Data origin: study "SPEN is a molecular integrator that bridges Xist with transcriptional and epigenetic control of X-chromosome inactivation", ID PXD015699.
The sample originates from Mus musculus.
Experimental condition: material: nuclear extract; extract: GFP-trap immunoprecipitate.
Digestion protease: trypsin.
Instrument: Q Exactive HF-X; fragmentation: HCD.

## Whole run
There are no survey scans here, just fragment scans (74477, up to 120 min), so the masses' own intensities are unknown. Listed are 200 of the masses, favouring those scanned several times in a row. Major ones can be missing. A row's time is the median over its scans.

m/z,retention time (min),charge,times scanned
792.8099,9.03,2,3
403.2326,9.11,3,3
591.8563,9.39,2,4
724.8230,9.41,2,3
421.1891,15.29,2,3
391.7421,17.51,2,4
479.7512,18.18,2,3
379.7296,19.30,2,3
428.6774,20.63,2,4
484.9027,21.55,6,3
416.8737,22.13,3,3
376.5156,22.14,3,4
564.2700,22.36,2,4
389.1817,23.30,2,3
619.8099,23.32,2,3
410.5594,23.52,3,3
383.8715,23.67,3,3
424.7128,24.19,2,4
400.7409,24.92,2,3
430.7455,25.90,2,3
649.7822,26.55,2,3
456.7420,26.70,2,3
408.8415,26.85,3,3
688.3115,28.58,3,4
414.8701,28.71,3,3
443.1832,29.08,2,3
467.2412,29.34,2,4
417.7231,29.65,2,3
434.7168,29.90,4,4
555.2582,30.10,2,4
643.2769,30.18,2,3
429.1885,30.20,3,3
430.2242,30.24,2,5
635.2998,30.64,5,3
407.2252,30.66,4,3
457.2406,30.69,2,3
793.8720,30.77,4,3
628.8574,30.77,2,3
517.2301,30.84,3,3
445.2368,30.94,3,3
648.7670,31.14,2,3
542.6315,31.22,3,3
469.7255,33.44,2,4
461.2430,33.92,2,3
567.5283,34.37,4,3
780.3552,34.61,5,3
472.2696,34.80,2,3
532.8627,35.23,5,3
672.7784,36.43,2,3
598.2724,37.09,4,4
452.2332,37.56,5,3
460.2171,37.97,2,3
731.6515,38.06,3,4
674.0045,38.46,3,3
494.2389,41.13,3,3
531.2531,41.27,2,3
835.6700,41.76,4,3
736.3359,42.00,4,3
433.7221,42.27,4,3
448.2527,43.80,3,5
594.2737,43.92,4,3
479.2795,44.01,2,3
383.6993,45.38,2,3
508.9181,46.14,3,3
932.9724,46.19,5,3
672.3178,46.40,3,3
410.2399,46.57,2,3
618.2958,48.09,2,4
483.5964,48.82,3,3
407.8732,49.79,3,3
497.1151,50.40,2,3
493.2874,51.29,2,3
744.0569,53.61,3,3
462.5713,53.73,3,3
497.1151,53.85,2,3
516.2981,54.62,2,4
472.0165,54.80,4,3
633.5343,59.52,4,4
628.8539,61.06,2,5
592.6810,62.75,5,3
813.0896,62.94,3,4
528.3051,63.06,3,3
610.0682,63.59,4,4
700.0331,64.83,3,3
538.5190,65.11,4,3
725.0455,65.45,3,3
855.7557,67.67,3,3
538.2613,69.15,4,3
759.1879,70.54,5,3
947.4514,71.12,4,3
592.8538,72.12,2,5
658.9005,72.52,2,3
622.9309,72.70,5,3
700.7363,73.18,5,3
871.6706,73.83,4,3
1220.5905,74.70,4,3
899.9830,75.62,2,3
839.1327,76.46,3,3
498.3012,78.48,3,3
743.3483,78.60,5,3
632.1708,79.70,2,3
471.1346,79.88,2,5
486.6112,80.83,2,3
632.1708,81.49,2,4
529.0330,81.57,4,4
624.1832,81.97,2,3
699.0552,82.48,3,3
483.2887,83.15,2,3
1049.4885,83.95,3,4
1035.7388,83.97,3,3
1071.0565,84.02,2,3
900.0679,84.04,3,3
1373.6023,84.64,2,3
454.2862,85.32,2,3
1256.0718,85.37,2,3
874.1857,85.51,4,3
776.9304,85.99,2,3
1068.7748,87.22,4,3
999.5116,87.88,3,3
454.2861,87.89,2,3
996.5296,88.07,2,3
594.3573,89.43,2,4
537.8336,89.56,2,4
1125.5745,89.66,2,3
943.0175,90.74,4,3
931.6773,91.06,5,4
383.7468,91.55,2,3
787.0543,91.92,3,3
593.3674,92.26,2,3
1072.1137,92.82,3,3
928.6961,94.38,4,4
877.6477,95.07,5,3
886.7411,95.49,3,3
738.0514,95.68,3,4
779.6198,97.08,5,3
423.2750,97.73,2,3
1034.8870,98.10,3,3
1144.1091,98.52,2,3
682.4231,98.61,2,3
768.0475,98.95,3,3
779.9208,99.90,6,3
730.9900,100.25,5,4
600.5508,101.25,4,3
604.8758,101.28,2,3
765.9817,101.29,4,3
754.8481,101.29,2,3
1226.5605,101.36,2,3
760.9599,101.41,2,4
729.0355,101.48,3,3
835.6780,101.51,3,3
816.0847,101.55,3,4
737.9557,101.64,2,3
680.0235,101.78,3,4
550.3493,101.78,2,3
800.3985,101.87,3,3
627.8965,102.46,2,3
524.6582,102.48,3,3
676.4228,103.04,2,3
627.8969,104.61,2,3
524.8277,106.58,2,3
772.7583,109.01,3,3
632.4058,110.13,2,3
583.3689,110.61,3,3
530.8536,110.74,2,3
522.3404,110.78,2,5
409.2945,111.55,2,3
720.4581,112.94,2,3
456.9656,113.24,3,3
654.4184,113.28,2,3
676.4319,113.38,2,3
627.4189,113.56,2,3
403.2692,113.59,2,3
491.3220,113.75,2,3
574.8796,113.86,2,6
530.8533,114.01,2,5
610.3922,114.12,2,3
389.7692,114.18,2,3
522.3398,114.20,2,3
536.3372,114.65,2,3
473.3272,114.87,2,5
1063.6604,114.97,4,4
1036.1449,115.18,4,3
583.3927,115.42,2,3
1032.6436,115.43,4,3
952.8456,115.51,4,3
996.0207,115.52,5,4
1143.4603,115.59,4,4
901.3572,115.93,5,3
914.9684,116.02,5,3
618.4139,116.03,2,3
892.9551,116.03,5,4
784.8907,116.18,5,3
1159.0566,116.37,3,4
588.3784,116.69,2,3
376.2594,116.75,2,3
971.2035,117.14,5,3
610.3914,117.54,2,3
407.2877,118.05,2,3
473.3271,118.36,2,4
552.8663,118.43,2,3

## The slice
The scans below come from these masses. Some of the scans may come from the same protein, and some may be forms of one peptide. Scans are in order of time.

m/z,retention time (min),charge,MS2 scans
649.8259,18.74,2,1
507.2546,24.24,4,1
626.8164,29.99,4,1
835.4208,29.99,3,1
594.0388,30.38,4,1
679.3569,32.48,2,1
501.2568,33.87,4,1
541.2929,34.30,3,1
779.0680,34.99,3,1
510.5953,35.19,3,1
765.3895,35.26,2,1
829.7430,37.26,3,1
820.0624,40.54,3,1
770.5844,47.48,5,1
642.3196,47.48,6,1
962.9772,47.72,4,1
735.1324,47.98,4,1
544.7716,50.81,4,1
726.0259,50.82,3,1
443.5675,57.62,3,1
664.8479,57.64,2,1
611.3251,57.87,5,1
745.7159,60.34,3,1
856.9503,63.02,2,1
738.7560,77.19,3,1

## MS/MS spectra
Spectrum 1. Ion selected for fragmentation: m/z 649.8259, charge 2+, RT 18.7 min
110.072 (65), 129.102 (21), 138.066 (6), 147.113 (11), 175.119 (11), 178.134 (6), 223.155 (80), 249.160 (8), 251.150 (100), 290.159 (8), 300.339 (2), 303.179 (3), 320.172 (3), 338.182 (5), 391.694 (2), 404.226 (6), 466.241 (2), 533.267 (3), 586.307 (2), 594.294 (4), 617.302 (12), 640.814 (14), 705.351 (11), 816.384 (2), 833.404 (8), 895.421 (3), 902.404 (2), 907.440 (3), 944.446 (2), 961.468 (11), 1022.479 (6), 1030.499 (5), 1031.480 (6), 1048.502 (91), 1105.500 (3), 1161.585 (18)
What each peak is:
mz,ion
175.119,y1 +R
303.179,y2 +Q
404.226,y3 +T
533.267,y4 +E
705.351,y6 +AT
833.404,y7 +Q
961.468,y8 +Q
1048.502,y9 +S
1161.585,y10 +L
251.150,b2 +HL
338.182,b3 +S
466.241,b4 +Q
594.294,b5 +Q
895.421,b8 +ATE
816.384,y7-17
944.446,y8-17
1030.499,y9-18
1031.480,y9-17
320.172,b3-18
223.155,a2
640.814,prec-18^2
110.072,immonium H
Call: HLSQQATETQR
Assignment confidence: 99%
From: Methylcytosine dioxygenase TET2 (Tet2, Q4JK59)

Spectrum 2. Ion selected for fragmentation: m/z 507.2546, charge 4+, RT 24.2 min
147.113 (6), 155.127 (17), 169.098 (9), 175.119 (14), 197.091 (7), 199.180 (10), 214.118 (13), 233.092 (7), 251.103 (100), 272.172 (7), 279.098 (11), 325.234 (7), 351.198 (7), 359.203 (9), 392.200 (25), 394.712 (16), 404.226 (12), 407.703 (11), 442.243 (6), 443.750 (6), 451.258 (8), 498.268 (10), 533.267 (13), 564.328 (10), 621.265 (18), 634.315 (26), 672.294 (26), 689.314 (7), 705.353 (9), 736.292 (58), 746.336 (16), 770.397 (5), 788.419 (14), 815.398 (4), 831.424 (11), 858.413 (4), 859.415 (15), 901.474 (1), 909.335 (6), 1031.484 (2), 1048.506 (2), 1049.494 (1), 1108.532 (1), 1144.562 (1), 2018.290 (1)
Compared with scan 1, the neutral mass is about 727.35 Da heavier. Shared peaks include scan 1's y1, y3, y4, y6 and y9.
What each peak is:
mz,ion
175.119,y1 +R
404.226,y3 +TQ
533.267,y4 +E
634.315,y5 +T
705.353,y6 +A
1048.506,y9 +SQQ
858.413,y15^2
214.118,b2 +VN
815.398,y7-18
1031.484,y9-17
1144.562,y10-17
197.091,b2-17
Call: VNPSSDKHLSQQATETQR
Assignment confidence: 90%
From: Methylcytosine dioxygenase TET2 (Tet2, Q4JK59)

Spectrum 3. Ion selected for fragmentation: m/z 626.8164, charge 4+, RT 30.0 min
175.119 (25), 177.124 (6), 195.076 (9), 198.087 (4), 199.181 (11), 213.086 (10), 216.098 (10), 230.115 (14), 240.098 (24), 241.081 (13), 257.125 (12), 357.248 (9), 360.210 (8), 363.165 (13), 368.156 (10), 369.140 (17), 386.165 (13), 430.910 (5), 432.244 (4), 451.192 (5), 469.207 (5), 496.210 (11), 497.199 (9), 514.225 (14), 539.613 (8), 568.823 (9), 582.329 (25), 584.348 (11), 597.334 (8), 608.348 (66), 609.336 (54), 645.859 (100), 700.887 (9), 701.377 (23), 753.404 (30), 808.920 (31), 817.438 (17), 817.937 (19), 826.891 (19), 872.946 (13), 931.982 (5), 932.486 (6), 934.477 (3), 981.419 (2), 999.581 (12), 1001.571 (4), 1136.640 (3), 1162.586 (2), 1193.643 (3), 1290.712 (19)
What each peak is:
mz,ion
357.248,y3 +PIK
999.581,y8
1136.640,y9 +H
568.823,y9^2
1193.643,y10 +G
597.334,y10^2
1290.712,y11 +P
645.859,y11^2
430.910,y11^3
753.404,y13^2 +SQ
817.438,y14^2 +Q
931.982,y16^2 +TQ
386.165,b3 +QEQ
514.225,b4 +Q
701.377,y12-17^2
808.920,y14-17^2
872.946,y15-17^2
240.098,b2-18
241.081,b2-17
368.156,b3-18
369.140,b3-17
496.210,b4-18
497.199,b4-17
230.115,a2
198.087,internal QS-18
216.098,internal QS
257.125,internal QQ
817.937,y14^2 iso1
932.486,y16^2 iso1
Call: QEQQQTQQSQPGHNQMLRPIK
Assignment confidence: 99%
From: Methylcytosine dioxygenase TET2 (Tet2, Q4JK59)

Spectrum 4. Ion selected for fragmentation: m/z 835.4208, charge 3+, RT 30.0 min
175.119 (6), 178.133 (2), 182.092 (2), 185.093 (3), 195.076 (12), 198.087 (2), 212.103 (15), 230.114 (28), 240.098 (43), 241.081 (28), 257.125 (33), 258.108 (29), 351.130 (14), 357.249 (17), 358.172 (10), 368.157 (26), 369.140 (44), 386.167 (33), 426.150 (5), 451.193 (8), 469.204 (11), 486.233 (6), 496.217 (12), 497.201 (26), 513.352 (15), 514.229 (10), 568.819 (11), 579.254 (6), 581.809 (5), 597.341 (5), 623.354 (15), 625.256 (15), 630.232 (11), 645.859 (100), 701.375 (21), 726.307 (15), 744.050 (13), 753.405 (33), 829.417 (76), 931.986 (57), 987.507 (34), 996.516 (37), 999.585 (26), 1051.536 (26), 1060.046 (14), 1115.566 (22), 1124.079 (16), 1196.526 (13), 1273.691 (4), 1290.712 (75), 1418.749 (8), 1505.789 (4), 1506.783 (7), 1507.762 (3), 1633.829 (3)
The same neutral mass as scan 3, at another charge and at about the same time. The peaks in common include scan 3's y3, y8, y9^2, y10^2, y11, y11^2, y13^2 and y16^2.
What each peak is:
mz,ion
357.249,y3 +PIK
513.352,y4 +R
999.585,y8
568.819,y9^2 +H
597.341,y10^2 +G
1290.712,y11 +P
645.859,y11^2
1418.749,y12 +Q
1505.789,y13 +S
753.405,y13^2
931.986,y16^2 +TQQ
1060.046,y18^2 +QQ
1124.079,y19^2 +Q
258.108,b2 +QE
386.167,b3 +Q
514.229,b4 +Q
1273.691,y11-17
701.375,y12-17^2
987.507,y17-17^2
1051.536,y18-17^2
1115.566,y19-17^2
240.098,b2-18
241.081,b2-17
368.157,b3-18
369.140,b3-17
496.217,b4-18
497.201,b4-17
625.256,b5-17
726.307,b6-17
1196.526,b10-18
230.114,a2
358.172,a3
486.233,a4
829.417,prec-18^3
257.125,internal QQ
1506.783,y13 iso1
Call: QEQQQTQQSQPGHNQMLRPIK
Assignment confidence: 99%
From: Methylcytosine dioxygenase TET2 (Tet2, Q4JK59)

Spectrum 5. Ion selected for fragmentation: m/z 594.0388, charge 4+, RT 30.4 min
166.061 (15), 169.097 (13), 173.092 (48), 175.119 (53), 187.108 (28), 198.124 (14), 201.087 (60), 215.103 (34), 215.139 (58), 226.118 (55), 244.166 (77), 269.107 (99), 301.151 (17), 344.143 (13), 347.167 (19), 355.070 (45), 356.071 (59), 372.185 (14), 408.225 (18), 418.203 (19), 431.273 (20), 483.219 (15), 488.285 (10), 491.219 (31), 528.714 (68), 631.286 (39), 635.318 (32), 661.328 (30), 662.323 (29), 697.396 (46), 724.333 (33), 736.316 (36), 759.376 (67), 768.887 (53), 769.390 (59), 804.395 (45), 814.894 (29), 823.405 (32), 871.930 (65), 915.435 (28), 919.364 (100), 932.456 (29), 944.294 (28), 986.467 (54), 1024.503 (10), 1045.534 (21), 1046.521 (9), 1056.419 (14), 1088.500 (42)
What each peak is:
mz,ion
175.119,y1 +R
431.273,y3 +KQ
804.395,y7
932.456,y8 +Q
1045.534,y9 +L
635.318,y11^2 +SH
759.376,y13^2 +TF
823.405,y14^2 +Q
871.930,y15^2 +P
372.185,b3 +NKE
631.286,b5 +QM
915.435,y8-17
814.894,y14-17^2
226.118,b2-17
483.219,b4-17
Call: NKEQMPQTFSHLQGSNDKQR
Assignment confidence: 99%
From: Methylcytosine dioxygenase TET2 (Tet2, Q4JK59)

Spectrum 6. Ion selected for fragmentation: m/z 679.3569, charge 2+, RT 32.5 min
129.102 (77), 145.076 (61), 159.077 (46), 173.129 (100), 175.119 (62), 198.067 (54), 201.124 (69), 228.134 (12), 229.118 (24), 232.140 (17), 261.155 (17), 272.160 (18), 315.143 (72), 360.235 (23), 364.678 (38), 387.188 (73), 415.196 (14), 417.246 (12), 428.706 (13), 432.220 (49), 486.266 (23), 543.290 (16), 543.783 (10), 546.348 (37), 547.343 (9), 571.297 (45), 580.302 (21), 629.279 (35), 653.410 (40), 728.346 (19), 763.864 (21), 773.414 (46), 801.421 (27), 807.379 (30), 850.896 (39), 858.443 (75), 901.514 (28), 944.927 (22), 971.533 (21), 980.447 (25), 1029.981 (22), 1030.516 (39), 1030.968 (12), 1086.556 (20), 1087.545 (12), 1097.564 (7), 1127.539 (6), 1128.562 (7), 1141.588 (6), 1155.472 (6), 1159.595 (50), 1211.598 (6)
What each peak is:
mz,ion
261.155,y2 +NK
801.421,y7
858.443,y8 +G
971.533,y9 +I
486.266,y9^2
1086.556,y10 +D
543.783,y10^2
159.077,b2 +SA
272.160,b3 +L
387.188,b4 +D
1097.564,b11
1211.598,b12 +N
129.102,y1-18
Call: SALDIGPSRAENK
Assignment confidence: 99%
From: Methylcytosine dioxygenase TET2 (Tet2, Q4JK59)

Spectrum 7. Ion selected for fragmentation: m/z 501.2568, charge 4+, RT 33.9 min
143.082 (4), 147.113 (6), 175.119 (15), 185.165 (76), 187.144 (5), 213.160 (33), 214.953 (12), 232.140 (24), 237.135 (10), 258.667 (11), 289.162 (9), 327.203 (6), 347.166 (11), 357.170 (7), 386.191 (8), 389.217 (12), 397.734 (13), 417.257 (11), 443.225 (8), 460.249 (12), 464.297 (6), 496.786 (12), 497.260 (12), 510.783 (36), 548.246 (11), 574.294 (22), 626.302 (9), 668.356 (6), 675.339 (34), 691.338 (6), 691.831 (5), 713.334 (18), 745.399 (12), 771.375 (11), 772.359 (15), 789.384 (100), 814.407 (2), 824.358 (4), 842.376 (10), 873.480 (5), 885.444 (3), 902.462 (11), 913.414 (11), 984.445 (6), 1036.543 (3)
What each peak is:
mz,ion
175.119,y1 +R
497.260,y4 +NHA
626.302,y5 +E
713.334,y6 +S
357.170,y6^2
842.376,y7 +E
913.414,y8 +A
984.445,y9 +A
237.135,b2 +HV
464.297,b4 +KV
389.217,b7^2 +PTD
824.358,y7-18
548.246,y10-17^2
873.480,b8-17
Call: HVKVPTDIQAAESENHAR
Assignment confidence: 99%
From: Methylcytosine dioxygenase TET2 (Tet2, Q4JK59)

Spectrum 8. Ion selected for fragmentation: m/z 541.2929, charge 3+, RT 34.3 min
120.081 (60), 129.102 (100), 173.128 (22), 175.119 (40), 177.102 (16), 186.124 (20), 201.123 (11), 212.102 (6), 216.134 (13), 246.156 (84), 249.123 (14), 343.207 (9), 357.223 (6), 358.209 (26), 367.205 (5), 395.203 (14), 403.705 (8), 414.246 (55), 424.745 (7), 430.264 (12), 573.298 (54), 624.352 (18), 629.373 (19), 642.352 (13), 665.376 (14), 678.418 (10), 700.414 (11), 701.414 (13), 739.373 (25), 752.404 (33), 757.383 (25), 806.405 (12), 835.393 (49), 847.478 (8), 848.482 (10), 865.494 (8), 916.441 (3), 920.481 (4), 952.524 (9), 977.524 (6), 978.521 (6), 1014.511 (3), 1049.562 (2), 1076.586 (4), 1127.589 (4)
What each peak is:
mz,ion
358.209,y3 +PNK
665.376,y6 +GLH
752.404,y7 +S
865.494,y8 +L
952.524,y9 +S
1049.562,y10 +P
357.223,b3 +RTV
573.298,b5 +SE
757.383,b7 +PS
1014.511,b10 +LSG
1127.589,b11 +L
129.102,y1-18
847.478,y8-18
739.373,b7-18
395.203,internal SGLH
Call: RTVSEPSLSGLHPNK
Assignment confidence: 99%
From: Methylcytosine dioxygenase TET2 (Tet2, Q4JK59)

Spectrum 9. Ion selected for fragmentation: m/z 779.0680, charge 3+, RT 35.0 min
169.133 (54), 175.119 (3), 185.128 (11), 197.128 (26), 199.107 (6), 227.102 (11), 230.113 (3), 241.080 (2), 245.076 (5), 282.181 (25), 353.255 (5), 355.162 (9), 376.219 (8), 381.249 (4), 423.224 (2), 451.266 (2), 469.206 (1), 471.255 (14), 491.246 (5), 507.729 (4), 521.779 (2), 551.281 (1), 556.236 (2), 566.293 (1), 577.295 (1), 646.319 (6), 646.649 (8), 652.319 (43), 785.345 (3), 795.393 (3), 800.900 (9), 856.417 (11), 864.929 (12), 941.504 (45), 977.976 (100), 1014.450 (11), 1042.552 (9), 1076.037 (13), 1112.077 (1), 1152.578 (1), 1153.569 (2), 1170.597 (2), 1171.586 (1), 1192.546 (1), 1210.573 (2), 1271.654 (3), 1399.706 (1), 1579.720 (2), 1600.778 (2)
What each peak is:
mz,ion
376.219,y3 +TQK
491.246,y4 +D
941.504,y8
471.255,y8^2
1042.552,y9 +T
521.779,y9^2
1271.654,y11 +TQ
1399.706,y12 +Q
1600.778,y15 +GGS
800.900,y15^2
864.929,y16^2 +Q
977.976,y18^2 +PE
1076.037,y20^2 +PV
185.128,b2 +AL
282.181,b3 +P
381.249,b4 +V
577.295,y10-17^2
856.417,y16-17^2
353.255,a4
169.133,internal PV-28
197.128,internal PV
199.107,internal TP
227.102,internal PE
230.113,internal QT
355.162,internal PEQ
423.224,internal PVPE
451.266,internal PPQK
469.206,internal PEQGG
551.281,internal PVPEQ
556.236,internal PEQGGS
566.293,internal PPQKD
Call: ALPVPEQGGSQTQTPPQKDTQK
Assignment confidence: 99%
From: Methylcytosine dioxygenase TET2 (Tet2, Q4JK59)

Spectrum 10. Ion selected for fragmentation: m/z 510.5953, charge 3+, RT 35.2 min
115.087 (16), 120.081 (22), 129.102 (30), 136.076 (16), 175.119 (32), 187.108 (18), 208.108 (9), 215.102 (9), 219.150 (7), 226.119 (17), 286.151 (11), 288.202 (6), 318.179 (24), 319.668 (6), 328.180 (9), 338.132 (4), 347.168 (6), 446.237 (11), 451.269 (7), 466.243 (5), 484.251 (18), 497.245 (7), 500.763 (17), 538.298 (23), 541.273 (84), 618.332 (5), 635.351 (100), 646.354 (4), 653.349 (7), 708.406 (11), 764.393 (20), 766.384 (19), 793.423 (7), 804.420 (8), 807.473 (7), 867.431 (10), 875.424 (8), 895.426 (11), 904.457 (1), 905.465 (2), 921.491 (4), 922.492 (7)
What each peak is:
mz,ion
175.119,y1 +R
288.202,y2 +L
451.269,y3 +Y
538.298,y4 +S
635.351,y5 +P
318.179,y5^2
764.393,y6 +E
286.151,b2 +RE
484.251,b4 +PT
541.273,b5 +G
319.668,b6^2 +P
766.384,b7 +Q
895.426,b8 +E
875.424,y7-17
466.243,b4-18
867.431,a8
226.119,internal PQ
136.076,immonium Y
Call: REPTGPQEPSYLR
Assignment confidence: 99%
From: Methylcytosine dioxygenase TET2 (Tet2, Q4JK59)

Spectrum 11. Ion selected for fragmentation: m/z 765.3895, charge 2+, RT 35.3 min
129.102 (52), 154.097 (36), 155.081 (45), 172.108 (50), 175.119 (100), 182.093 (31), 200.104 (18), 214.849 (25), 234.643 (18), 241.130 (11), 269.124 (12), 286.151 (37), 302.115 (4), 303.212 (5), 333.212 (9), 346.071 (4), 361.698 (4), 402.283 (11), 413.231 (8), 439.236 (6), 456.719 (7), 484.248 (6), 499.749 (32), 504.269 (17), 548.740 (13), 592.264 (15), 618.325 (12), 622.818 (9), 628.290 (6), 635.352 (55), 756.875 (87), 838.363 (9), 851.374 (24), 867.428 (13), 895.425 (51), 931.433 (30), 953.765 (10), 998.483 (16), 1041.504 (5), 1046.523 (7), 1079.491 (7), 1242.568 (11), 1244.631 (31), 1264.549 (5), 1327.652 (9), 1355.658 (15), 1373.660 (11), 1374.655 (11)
Same neutral mass as scan 10, at another charge and at about the same time. The peaks in common include that scan's b2, b4, b8, y1 and y5.
What each peak is:
mz,ion
175.119,y1 +R
635.352,y5
1046.523,y9
1244.631,y11 +PT
622.818,y11^2
1373.660,y12 +E
286.151,b2 +RE
484.248,b4 +PT
895.425,b8
1079.491,b10 +PS
1242.568,b11 +Y
1355.658,b12 +L
618.325,y5-17
269.124,b2-17
867.428,a8
756.875,prec-17^2
155.081,internal GP
1374.655,y12 iso1
Call: REPTGPQEPSYLR
Assignment confidence: 99%
From: Methylcytosine dioxygenase TET2 (Tet2, Q4JK59)

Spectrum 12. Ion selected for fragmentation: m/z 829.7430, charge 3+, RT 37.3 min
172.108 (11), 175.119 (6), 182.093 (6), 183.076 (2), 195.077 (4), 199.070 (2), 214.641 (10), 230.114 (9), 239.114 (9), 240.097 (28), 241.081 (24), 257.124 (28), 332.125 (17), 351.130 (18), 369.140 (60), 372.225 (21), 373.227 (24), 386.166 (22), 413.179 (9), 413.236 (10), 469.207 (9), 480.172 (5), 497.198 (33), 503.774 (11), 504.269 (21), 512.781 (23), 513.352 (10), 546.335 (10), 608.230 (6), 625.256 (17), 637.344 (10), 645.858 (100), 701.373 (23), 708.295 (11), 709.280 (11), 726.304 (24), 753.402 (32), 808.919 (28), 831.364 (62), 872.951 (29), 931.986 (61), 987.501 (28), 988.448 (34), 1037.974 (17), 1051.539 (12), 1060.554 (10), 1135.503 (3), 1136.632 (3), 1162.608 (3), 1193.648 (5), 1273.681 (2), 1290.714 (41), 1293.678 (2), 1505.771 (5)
Relative to scan 3, the neutral mass is about 17.03 Da lighter. Shared peaks include scan 3's y9, y10, y11, y11^2, y13^2 and y16^2. Shifted by that mass: scan 3's b3 to 369.140, b4 to 497.198.
What each peak is:
mz,ion
513.352,y4
1136.632,y9
1193.648,y10 +G
1290.714,y11 +P
645.858,y11^2
753.402,y13^2 +SQ
931.986,y16^2 +TQQ
241.081,b2 +(pyro)-QE
369.140,b3 +Q
497.198,b4 +Q
625.256,b5 +Q
726.304,b6 +T
1273.681,y11-17
637.344,y11-17^2
701.373,y12-17^2
808.919,y14-17^2
872.951,y15-17^2
987.501,y17-17^2
1051.539,y18-17^2
351.130,b3-18
480.172,b4-17
608.230,b5-17
708.295,b6-18
709.280,b6-17
230.114,internal QT
257.124,internal QQ
386.166,internal EQQ
Call: (pyro)-QEQQQTQQSQPGHNQMLRPIK
Assignment confidence: 99%
From: Methylcytosine dioxygenase TET2 (Tet2, Q4JK59)

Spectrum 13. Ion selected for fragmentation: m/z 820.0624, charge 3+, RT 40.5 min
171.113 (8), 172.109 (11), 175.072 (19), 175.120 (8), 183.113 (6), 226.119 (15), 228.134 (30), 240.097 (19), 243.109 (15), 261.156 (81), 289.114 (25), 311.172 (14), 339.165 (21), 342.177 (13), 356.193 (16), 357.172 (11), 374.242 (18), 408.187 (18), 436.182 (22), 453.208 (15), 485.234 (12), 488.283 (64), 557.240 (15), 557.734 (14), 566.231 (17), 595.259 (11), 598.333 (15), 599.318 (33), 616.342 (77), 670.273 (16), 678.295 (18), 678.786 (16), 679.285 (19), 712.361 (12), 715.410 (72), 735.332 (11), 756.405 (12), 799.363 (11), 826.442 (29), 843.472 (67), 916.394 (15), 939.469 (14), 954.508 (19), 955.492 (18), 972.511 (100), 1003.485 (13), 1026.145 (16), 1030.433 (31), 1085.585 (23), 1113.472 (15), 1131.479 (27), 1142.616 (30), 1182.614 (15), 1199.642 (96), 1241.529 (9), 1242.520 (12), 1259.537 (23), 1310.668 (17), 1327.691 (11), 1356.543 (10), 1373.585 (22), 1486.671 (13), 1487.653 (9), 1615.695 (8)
What each peak is:
mz,ion
261.156,y2 +NK
374.242,y3 +I
488.283,y4 +N
616.342,y5 +Q
715.410,y6 +V
843.472,y7 +Q
972.511,y8 +E
1085.585,y9 +L
1142.616,y10 +G
1199.642,y11 +G
1327.691,y12 +Q
175.072,b2 +SS
289.114,b3 +N
436.182,b4 +F
916.394,b8
1030.433,b9 +N
1131.479,b10 +T
1259.537,b11 +Q
1373.585,b13 +GG
1486.671,b14 +L
1615.695,b15 +E
599.318,y5-17
826.442,y7-17
954.508,y8-18
955.492,y8-17
1182.614,y11-17
1310.668,y12-17
939.469,y17-17^2
1003.485,y18-17^2
1113.472,b10-18
557.240,b10-18^2
557.734,b10-17^2
1241.529,b11-18
1242.520,b11-17
1356.543,b13-17
678.295,b13-18^2
678.786,b13-17^2
735.332,b14-17^2
799.363,b15-18^2
408.187,a4
171.113,internal GL
228.134,internal QV
243.109,internal QN
342.177,internal VQN
356.193,internal QVQ
485.234,internal EQVQ
679.285,b13-17^2 iso1
Call: SSNFQTHNNTQGGLEQVQNINK
Assignment confidence: 99%
From: Methylcytosine dioxygenase TET2 (Tet2, Q4JK59)

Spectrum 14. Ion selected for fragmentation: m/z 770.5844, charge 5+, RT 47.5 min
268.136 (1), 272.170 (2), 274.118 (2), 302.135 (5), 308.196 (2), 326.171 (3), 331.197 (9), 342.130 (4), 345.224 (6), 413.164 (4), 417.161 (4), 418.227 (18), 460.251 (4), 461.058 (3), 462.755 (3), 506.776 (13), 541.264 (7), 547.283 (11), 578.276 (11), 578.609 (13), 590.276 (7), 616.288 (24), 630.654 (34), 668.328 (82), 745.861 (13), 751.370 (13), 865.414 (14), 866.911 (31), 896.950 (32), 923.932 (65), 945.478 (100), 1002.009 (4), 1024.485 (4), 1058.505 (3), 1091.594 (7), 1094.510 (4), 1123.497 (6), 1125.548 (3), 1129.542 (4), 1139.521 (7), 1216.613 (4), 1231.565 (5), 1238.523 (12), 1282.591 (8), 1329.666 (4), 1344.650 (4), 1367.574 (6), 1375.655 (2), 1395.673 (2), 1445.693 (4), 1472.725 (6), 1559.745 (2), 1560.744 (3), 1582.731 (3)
What each peak is:
mz,ion
331.197,y3 +PSK
418.227,y4 +S
590.276,y6 +GD
1094.510,y10
1231.565,y11 +H
616.288,y11^2
1344.650,y12 +L
1445.693,y13 +T
896.950,y16^2 +PIH
945.478,y17^2 +P
630.654,y17^3
1002.009,y18^2 +L
1024.485,b8
1139.521,b9 +D
745.861,b12^2 +HLT
866.911,b14^2 +NQ
578.276,b14^3
923.932,b15^2 +N
1125.548,b19-17^2
308.196,internal LPP
578.609,b14^3 iso1
Call: DLHRYPNQDHLTNQNLPPIHTLHQQTFGDSPSK
Assignment confidence: 90%
From: Methylcytosine dioxygenase TET2 (Tet2, Q4JK59)

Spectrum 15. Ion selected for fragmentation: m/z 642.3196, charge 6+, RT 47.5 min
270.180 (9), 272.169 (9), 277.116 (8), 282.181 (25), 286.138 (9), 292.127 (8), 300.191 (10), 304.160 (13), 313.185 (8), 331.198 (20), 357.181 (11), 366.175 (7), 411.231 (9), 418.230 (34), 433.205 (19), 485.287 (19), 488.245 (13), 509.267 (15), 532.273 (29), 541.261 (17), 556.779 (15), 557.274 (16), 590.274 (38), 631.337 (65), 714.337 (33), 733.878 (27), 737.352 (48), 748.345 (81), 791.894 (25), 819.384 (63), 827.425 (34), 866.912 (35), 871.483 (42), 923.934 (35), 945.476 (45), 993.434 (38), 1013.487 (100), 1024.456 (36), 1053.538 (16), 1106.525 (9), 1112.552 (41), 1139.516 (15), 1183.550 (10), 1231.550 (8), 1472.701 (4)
The same neutral mass as scan 14, at another charge and at about the same time. The peaks in common include that scan's b9, b14^2, b15^2, y3, y4, y6, y11 and y17^2.
What each peak is:
mz,ion
331.198,y3 +PSK
418.230,y4 +S
590.274,y6 +GD
737.352,y7 +F
1231.550,y11
791.894,y14^2 +HTL
945.476,y17^2 +PPI
366.175,b3 +DLH
1139.516,b9
866.912,b14^2
923.934,b15^2 +N
313.185,y3-18
714.337,y13-18^2
1472.701,b12-18
Call: DLHRYPNQDHLTNQNLPPIHTLHQQTFGDSPSK
Assignment confidence: 90%
From: Methylcytosine dioxygenase TET2 (Tet2, Q4JK59)
Probably co-isolated: EMFEDTVEER (2+, m/z 642.77): y2 304.160, y3 433.205, y4 532.273, y6 748.345, y8 1024.456

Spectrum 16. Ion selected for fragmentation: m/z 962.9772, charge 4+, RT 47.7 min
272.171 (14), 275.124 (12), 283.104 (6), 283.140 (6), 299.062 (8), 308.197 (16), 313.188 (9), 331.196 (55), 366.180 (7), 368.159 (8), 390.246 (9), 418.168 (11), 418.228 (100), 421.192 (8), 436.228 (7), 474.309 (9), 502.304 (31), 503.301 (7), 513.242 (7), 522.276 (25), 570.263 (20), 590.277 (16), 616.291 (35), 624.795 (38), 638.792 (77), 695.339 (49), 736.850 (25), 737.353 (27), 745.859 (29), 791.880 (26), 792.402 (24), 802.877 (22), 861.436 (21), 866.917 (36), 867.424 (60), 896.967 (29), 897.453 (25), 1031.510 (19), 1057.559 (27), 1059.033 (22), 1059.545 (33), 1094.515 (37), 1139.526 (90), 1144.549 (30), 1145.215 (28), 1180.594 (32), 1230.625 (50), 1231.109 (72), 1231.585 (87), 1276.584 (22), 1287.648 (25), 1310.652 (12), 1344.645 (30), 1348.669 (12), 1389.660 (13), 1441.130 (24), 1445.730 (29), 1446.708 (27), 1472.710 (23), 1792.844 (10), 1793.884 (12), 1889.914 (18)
Same neutral mass as scan 15, at another charge and at about the same time. Recurring here: scan 15's b3, b9, b14^2, y3, y4, y6, y7 and y14^2.
What each peak is:
mz,ion
331.196,y3 +PSK
418.228,y4 +S
590.277,y6 +GD
737.353,y7 +F
1094.515,y10 +QQT
1231.585,y11 +H
616.291,y11^2
1344.645,y12 +L
1445.730,y13 +T
791.880,y14^2 +H
896.967,y16^2 +PI
1889.914,y17 +P
1059.033,y19^2 +NL
1230.625,y22^2 +TNQ
366.180,b3 +DLH
522.276,b4 +R
1139.526,b9
570.263,b9^2
1276.584,b10 +H
638.792,b10^2
1389.660,b11 +L
695.339,b11^2
745.859,b12^2 +T
802.877,b13^2 +N
866.917,b14^2 +Q
1144.549,b29^3
313.188,y3-18
1472.710,b12-18
736.850,b12-18^2
308.197,internal LPP
867.424,b14^2 iso1
Call: DLHRYPNQDHLTNQNLPPIHTLHQQTFGDSPSK
Assignment confidence: 99%
From: Methylcytosine dioxygenase TET2 (Tet2, Q4JK59)

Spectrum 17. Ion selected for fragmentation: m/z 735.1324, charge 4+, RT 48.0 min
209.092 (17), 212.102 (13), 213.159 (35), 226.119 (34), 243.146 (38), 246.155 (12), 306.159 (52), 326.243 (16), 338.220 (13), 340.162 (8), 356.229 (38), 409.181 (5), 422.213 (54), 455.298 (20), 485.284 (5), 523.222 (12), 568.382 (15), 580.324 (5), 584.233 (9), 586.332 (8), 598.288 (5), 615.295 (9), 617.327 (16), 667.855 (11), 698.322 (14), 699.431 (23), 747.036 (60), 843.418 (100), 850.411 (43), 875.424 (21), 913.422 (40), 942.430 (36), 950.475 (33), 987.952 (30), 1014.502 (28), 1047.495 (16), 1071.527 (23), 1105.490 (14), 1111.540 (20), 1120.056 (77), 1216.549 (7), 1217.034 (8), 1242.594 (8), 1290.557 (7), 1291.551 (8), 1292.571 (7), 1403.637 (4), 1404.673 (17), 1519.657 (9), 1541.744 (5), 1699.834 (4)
What each peak is:
mz,ion
1541.744,y13
1699.834,y15 +SA
850.411,y15^2
950.475,y17^2 +TV
1014.502,y19^2 +GA
1071.527,y20^2 +N
1120.056,y21^2 +P
747.036,y21^3
243.146,b2 +NK
356.229,b3 +I
455.298,b4 +V
568.382,b5 +L
699.431,b6 +M
1111.540,y21-17^2
226.119,b2-17
338.220,b3-18
212.102,internal PN
213.159,internal IV
326.243,internal IVL
340.162,internal PNGA
Call: NKIVLMPNGATVSAHSEENTRGELLEK
Assignment confidence: 90%
From: Methylcytosine dioxygenase TET2 (Tet2, Q4JK59)

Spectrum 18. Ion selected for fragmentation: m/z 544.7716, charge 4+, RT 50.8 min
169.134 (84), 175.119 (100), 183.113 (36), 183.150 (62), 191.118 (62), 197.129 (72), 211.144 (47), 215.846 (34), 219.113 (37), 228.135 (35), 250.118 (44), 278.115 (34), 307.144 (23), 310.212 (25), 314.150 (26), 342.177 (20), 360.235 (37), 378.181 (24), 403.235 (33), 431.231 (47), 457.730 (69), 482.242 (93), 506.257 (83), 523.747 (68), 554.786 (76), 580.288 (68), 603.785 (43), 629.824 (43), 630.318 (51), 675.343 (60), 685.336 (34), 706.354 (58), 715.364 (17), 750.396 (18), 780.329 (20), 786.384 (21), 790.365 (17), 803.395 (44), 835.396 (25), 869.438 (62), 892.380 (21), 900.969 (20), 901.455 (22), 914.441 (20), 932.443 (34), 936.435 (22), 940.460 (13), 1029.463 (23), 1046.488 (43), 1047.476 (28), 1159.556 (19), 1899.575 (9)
What each peak is:
mz,ion
175.119,y1 +R
360.235,y3 +KG
675.343,y6 +EGE
803.395,y7 +Q
932.443,y8 +E
1046.488,y9 +N
523.747,y9^2
580.288,y10^2 +L
629.824,y11^2 +V
750.396,y13^2 +IQ
278.115,b2 +NY
914.441,y8-18
1029.463,y9-17
685.336,y12-17^2
250.118,a2
Call: NYNGVEIQVLNEQEGEKGR
Assignment confidence: 99%
From: Methylcytosine dioxygenase TET2 (Tet2, Q4JK59)

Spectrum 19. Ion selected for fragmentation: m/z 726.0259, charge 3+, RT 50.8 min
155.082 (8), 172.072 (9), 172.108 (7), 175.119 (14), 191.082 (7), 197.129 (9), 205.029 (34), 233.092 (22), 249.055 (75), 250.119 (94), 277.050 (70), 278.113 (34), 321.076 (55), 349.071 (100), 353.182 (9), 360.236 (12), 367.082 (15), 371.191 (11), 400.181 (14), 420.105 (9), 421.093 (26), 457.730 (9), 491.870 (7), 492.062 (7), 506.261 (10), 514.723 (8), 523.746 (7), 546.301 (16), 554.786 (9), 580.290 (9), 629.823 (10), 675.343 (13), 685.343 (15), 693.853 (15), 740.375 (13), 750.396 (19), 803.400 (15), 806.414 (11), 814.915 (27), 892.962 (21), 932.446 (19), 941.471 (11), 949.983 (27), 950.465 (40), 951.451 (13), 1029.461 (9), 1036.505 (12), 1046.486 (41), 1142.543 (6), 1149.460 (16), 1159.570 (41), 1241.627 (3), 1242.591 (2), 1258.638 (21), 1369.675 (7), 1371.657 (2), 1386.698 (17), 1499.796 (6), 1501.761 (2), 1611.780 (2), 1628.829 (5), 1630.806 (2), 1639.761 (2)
The same neutral mass as scan 18, in a different charge state and at about the same time. Shared peaks include that scan's y6, y7, y8, y9, y9^2, y10^2, y11^2 and y13^2.
What each peak is:
mz,ion
175.119,y1 +R
360.236,y3 +KG
546.301,y5 +GE
675.343,y6 +E
803.400,y7 +Q
932.446,y8 +E
1046.486,y9 +N
523.746,y9^2
1159.570,y10 +L
580.290,y10^2
1258.638,y11 +V
629.823,y11^2
1386.698,y12 +Q
693.853,y12^2
1499.796,y13 +I
750.396,y13^2
1628.829,y14 +E
814.915,y14^2
892.962,y16^2 +GV
949.983,y17^2 +N
278.113,b2 +NY
172.108,y3-17^2
1029.461,y9-17
1142.543,y10-17
1369.675,y12-17
685.343,y12-17^2
941.471,y17-17^2
250.119,a2
172.072,internal NG
353.182,internal EIQ-18
371.191,internal EIQ
400.181,internal NGVE
Call: NYNGVEIQVLNEQEGEKGR
Assignment confidence: 99%
From: Methylcytosine dioxygenase TET2 (Tet2, Q4JK59)

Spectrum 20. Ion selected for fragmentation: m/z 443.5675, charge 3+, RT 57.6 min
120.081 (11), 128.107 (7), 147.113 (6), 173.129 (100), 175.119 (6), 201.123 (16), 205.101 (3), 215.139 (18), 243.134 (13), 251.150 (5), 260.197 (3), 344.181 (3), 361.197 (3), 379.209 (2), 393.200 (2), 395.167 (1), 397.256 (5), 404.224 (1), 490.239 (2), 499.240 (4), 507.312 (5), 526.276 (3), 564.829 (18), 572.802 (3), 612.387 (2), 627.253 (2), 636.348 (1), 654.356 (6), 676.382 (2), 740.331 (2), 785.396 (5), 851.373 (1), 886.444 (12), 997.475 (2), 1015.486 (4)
What each peak is:
mz,ion
147.113,y1 +K
260.197,y2 +L
397.256,y3 +H
654.356,y5 +EQ
785.396,y6 +M
393.200,y6^2
886.444,y7 +T
1015.486,y8 +E
201.123,b2 +SI
636.348,y5-18
997.475,y8-18
499.240,y8-18^2
173.129,a2
215.139,internal IE-28
243.134,internal IE
251.150,internal HL
344.181,internal IET
379.209,internal QHL
395.167,internal EQH
Call: SIIETMEQHLK
Assignment confidence: 99%
From: Methylcytosine dioxygenase TET2 (Tet2, Q4JK59)

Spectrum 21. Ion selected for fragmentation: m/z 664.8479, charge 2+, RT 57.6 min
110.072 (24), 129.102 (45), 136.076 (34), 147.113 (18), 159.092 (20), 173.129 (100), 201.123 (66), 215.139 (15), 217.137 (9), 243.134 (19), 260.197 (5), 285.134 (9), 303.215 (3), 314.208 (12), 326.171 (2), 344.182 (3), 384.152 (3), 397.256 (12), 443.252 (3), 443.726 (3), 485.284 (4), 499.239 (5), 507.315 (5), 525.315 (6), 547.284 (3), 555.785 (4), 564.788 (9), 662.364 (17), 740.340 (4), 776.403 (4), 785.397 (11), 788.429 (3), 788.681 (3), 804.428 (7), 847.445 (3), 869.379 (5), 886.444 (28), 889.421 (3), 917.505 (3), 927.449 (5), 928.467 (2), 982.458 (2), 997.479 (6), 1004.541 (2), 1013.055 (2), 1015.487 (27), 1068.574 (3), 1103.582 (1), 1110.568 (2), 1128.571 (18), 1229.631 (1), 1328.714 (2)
The same neutral mass as scan 20, in a different charge state and at about the same time. The peaks in common include scan 20's b2, y1, y2, y3, y6, y7 and y8.
What each peak is:
mz,ion
147.113,y1 +K
260.197,y2 +L
397.256,y3 +H
525.315,y4 +Q
785.397,y6 +ME
886.444,y7 +T
443.726,y7^2
1015.487,y8 +E
1128.571,y9 +I
564.788,y9^2
201.123,b2 +SI
314.208,b3 +I
443.252,b4 +E
129.102,y1-18
997.479,y8-18
499.239,y8-18^2
1110.568,y9-18
555.785,y9-18^2
173.129,a2
215.139,internal IE-28
243.134,internal IE
326.171,internal IET-18
344.182,internal IET
110.072,immonium H
Call: SIIETMEQHLK
Assignment confidence: 99%
From: Methylcytosine dioxygenase TET2 (Tet2, Q4JK59)

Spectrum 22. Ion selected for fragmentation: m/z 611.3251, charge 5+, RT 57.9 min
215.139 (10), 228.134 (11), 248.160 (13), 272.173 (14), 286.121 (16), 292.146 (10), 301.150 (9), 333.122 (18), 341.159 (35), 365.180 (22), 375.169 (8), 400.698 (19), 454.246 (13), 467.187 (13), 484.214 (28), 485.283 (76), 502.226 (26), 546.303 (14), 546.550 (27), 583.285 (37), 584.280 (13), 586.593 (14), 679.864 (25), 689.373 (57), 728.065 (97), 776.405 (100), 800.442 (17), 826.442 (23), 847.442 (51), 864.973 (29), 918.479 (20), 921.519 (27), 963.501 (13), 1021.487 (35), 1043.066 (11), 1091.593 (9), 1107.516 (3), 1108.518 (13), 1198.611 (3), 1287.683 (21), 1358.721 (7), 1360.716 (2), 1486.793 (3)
What each peak is:
mz,ion
248.160,y2 +TK
826.442,y7
963.501,y8 +H
1287.683,y11 +PNL
1358.721,y12 +A
679.864,y12^2
864.973,y15^2 +ELK
921.519,y16^2 +I
1043.066,y18^2 +GW
1091.593,y19^2 +P
728.065,y19^3
502.226,b5
847.442,b24^3
484.214,b5-18
583.285,b6-18
228.134,internal VQ
341.159,internal PGW
454.246,internal PGWI
Call: QTQGSVQAAPGWIELKAPNLHEALHQTK
Assignment confidence: 90%
From: Methylcytosine dioxygenase TET2 (Tet2, Q4JK59)

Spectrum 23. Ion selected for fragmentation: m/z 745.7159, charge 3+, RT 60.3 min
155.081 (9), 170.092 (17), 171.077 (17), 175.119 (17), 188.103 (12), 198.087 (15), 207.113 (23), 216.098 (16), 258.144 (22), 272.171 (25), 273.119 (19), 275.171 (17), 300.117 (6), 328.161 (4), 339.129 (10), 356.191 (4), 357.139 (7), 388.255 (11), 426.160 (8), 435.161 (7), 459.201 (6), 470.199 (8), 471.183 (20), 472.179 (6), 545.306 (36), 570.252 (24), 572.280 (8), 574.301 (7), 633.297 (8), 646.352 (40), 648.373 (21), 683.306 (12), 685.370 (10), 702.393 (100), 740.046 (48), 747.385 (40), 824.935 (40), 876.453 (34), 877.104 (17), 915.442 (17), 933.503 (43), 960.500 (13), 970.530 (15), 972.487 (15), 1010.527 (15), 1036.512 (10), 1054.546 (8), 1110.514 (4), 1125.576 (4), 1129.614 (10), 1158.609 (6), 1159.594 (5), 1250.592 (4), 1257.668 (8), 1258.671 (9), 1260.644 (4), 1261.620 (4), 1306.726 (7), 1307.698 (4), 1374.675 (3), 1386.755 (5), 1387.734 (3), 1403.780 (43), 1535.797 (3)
What each peak is:
mz,ion
275.171,y2 +QK
388.255,y3 +L
648.373,y5 +PY
1306.726,y11
1403.780,y12 +P
702.393,y12^2
824.935,y14^2 +NM
1010.527,y18^2
216.098,b2 +QS
258.144,y2-17
1386.755,y12-17
198.087,b2-18
300.117,b3-17
357.139,b4-17
470.199,b5-18
471.183,b5-17
570.252,b6-17
683.306,b7-18
915.442,b17-18^2
1036.512,b19-17^2
188.103,a2
740.046,prec-17^3
155.081,internal PG
273.119,internal TGN
328.161,internal NVN
459.201,internal NVNM
Call: QSTGNVNMPGGFQRLPYLQK
Assignment confidence: 90%
From: Methylcytosine dioxygenase TET2 (Tet2, Q4JK59)

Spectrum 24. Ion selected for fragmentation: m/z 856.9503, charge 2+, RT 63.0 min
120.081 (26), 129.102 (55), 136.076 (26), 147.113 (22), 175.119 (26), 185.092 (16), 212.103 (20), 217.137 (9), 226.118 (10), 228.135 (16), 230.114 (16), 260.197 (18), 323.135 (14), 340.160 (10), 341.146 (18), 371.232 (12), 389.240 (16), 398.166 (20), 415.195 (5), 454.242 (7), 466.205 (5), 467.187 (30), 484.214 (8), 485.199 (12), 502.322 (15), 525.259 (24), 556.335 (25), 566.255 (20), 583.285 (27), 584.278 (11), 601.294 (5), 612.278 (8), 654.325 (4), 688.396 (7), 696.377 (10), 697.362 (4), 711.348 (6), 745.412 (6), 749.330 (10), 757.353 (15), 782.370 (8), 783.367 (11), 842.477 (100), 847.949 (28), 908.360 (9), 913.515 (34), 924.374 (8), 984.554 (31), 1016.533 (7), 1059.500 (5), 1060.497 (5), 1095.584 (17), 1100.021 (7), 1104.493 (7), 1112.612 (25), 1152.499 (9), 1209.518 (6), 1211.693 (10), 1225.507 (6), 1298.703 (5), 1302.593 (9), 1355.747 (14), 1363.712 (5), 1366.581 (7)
What each peak is:
mz,ion
147.113,y1 +K
260.197,y2 +L
389.240,y3 +E
502.322,y4 +I
688.396,y5 +W
842.477,y7 +PG
913.515,y8 +A
984.554,y9 +A
1112.612,y10 +Q
1298.703,y12 +SV
1355.747,y13 +G
230.114,b2 +QT
415.195,b4 +QG
601.294,b6 +SV
129.102,y1-18
371.232,y3-18
1095.584,y10-17
212.103,b2-18
340.160,b3-18
341.146,b3-17
398.166,b4-17
484.214,b5-18
485.199,b5-17
583.285,b6-18
711.348,b7-18
783.367,b8-17
847.949,prec-18^2
226.118,internal APG
228.135,internal VQ
454.242,internal PGWI
696.377,internal PGWIEL
Call: QTQGSVQAAPGWIELK
Assignment confidence: 99%
From: Methylcytosine dioxygenase TET2 (Tet2, Q4JK59)

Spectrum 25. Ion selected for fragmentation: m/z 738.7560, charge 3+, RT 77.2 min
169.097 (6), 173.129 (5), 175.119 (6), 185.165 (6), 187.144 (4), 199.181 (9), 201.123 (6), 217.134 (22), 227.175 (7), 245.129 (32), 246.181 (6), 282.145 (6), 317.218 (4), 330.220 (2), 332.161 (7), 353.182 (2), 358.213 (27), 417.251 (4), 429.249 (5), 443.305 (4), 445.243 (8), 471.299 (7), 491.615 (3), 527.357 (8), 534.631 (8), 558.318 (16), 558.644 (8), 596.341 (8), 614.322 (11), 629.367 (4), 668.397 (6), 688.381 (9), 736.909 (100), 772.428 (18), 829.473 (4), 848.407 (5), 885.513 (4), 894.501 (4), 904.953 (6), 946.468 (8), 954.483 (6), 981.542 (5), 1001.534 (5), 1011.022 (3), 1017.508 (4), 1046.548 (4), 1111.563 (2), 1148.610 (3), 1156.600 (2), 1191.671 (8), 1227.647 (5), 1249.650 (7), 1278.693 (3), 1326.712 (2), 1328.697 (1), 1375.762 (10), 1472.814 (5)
What each peak is:
mz,ion
246.181,y2 +VK
317.218,y3 +A
527.357,y5 +PL
894.501,y8 +HTE
981.542,y9 +S
1191.671,y11 +PI
596.341,y11^2
1278.693,y12 +S
1375.762,y13 +P
688.381,y13^2
1472.814,y14 +P
736.909,y14^2
772.428,y15^2 +A
885.513,y17^2 +LI
201.123,b2 +LS
445.243,b4 +PF
173.129,a2
417.251,a4
169.097,internal AP
199.181,internal LI-28
217.134,internal PF-28
227.175,internal LI
245.129,internal PF
282.145,internal PPS
332.161,internal SPF
353.182,internal APPS
358.213,internal PFL
471.299,internal PFLI
Call: LSPFLIAPPSPISHTEPLAVK
Assignment confidence: 99%
From: Methylcytosine dioxygenase TET2 (Tet2, Q4JK59)

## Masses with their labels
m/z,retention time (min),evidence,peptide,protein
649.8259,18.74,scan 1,HLSQQATETQR,Tet2
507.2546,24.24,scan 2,VNPSSDKHLSQQATETQR,Tet2
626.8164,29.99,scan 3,QEQQQTQQSQPGHNQMLRPIK,Tet2
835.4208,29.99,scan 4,QEQQQTQQSQPGHNQMLRPIK,Tet2
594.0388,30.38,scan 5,NKEQMPQTFSHLQGSNDKQR,Tet2
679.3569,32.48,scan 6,SALDIGPSRAENK,Tet2
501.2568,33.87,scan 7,HVKVPTDIQAAESENHAR,Tet2
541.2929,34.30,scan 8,RTVSEPSLSGLHPNK,Tet2
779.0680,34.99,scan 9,ALPVPEQGGSQTQTPPQKDTQK,Tet2
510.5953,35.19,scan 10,REPTGPQEPSYLR,Tet2
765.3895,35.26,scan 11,REPTGPQEPSYLR,Tet2
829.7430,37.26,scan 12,(pyro)-QEQQQTQQSQPGHNQMLRPIK,Tet2
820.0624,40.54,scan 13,SSNFQTHNNTQGGLEQVQNINK,Tet2
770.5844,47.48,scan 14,DLHRYPNQDHLTNQNLPPIHTLHQQTFGDSPSK,Tet2
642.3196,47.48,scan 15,DLHRYPNQDHLTNQNLPPIHTLHQQTFGDSPSK,Tet2
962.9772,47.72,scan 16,DLHRYPNQDHLTNQNLPPIHTLHQQTFGDSPSK,Tet2
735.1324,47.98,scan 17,NKIVLMPNGATVSAHSEENTRGELLEK,Tet2
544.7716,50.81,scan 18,NYNGVEIQVLNEQEGEKGR,Tet2
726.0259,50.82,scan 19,NYNGVEIQVLNEQEGEKGR,Tet2
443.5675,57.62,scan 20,SIIETMEQHLK,Tet2
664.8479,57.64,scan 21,SIIETMEQHLK,Tet2
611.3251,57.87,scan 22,QTQGSVQAAPGWIELKAPNLHEALHQTK,Tet2
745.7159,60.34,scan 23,QSTGNVNMPGGFQRLPYLQK,Tet2
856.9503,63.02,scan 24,QTQGSVQAAPGWIELK,Tet2
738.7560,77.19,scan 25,LSPFLIAPPSPISHTEPLAVK,Tet2

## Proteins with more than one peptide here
- Scans 1, 2, 3, 4, 5, 6, 7, 8, 9, 10, 11, 12, 13, 14, 15, 16, 17, 18, 19, 20, 21, 22, 23, 24 and 25: 18 peptides of Methylcytosine dioxygenase TET2 (Tet2, Q4JK59). These scans cover residues 14-34, 94-108, 167-185, 192-218, 310-322, 513-540, 564-583, 647-664, 704-723, 746-767, 874-895, 907-927, 968-978, 998-1015, 1584-1616 and 1864-1876 of its 1912 residues.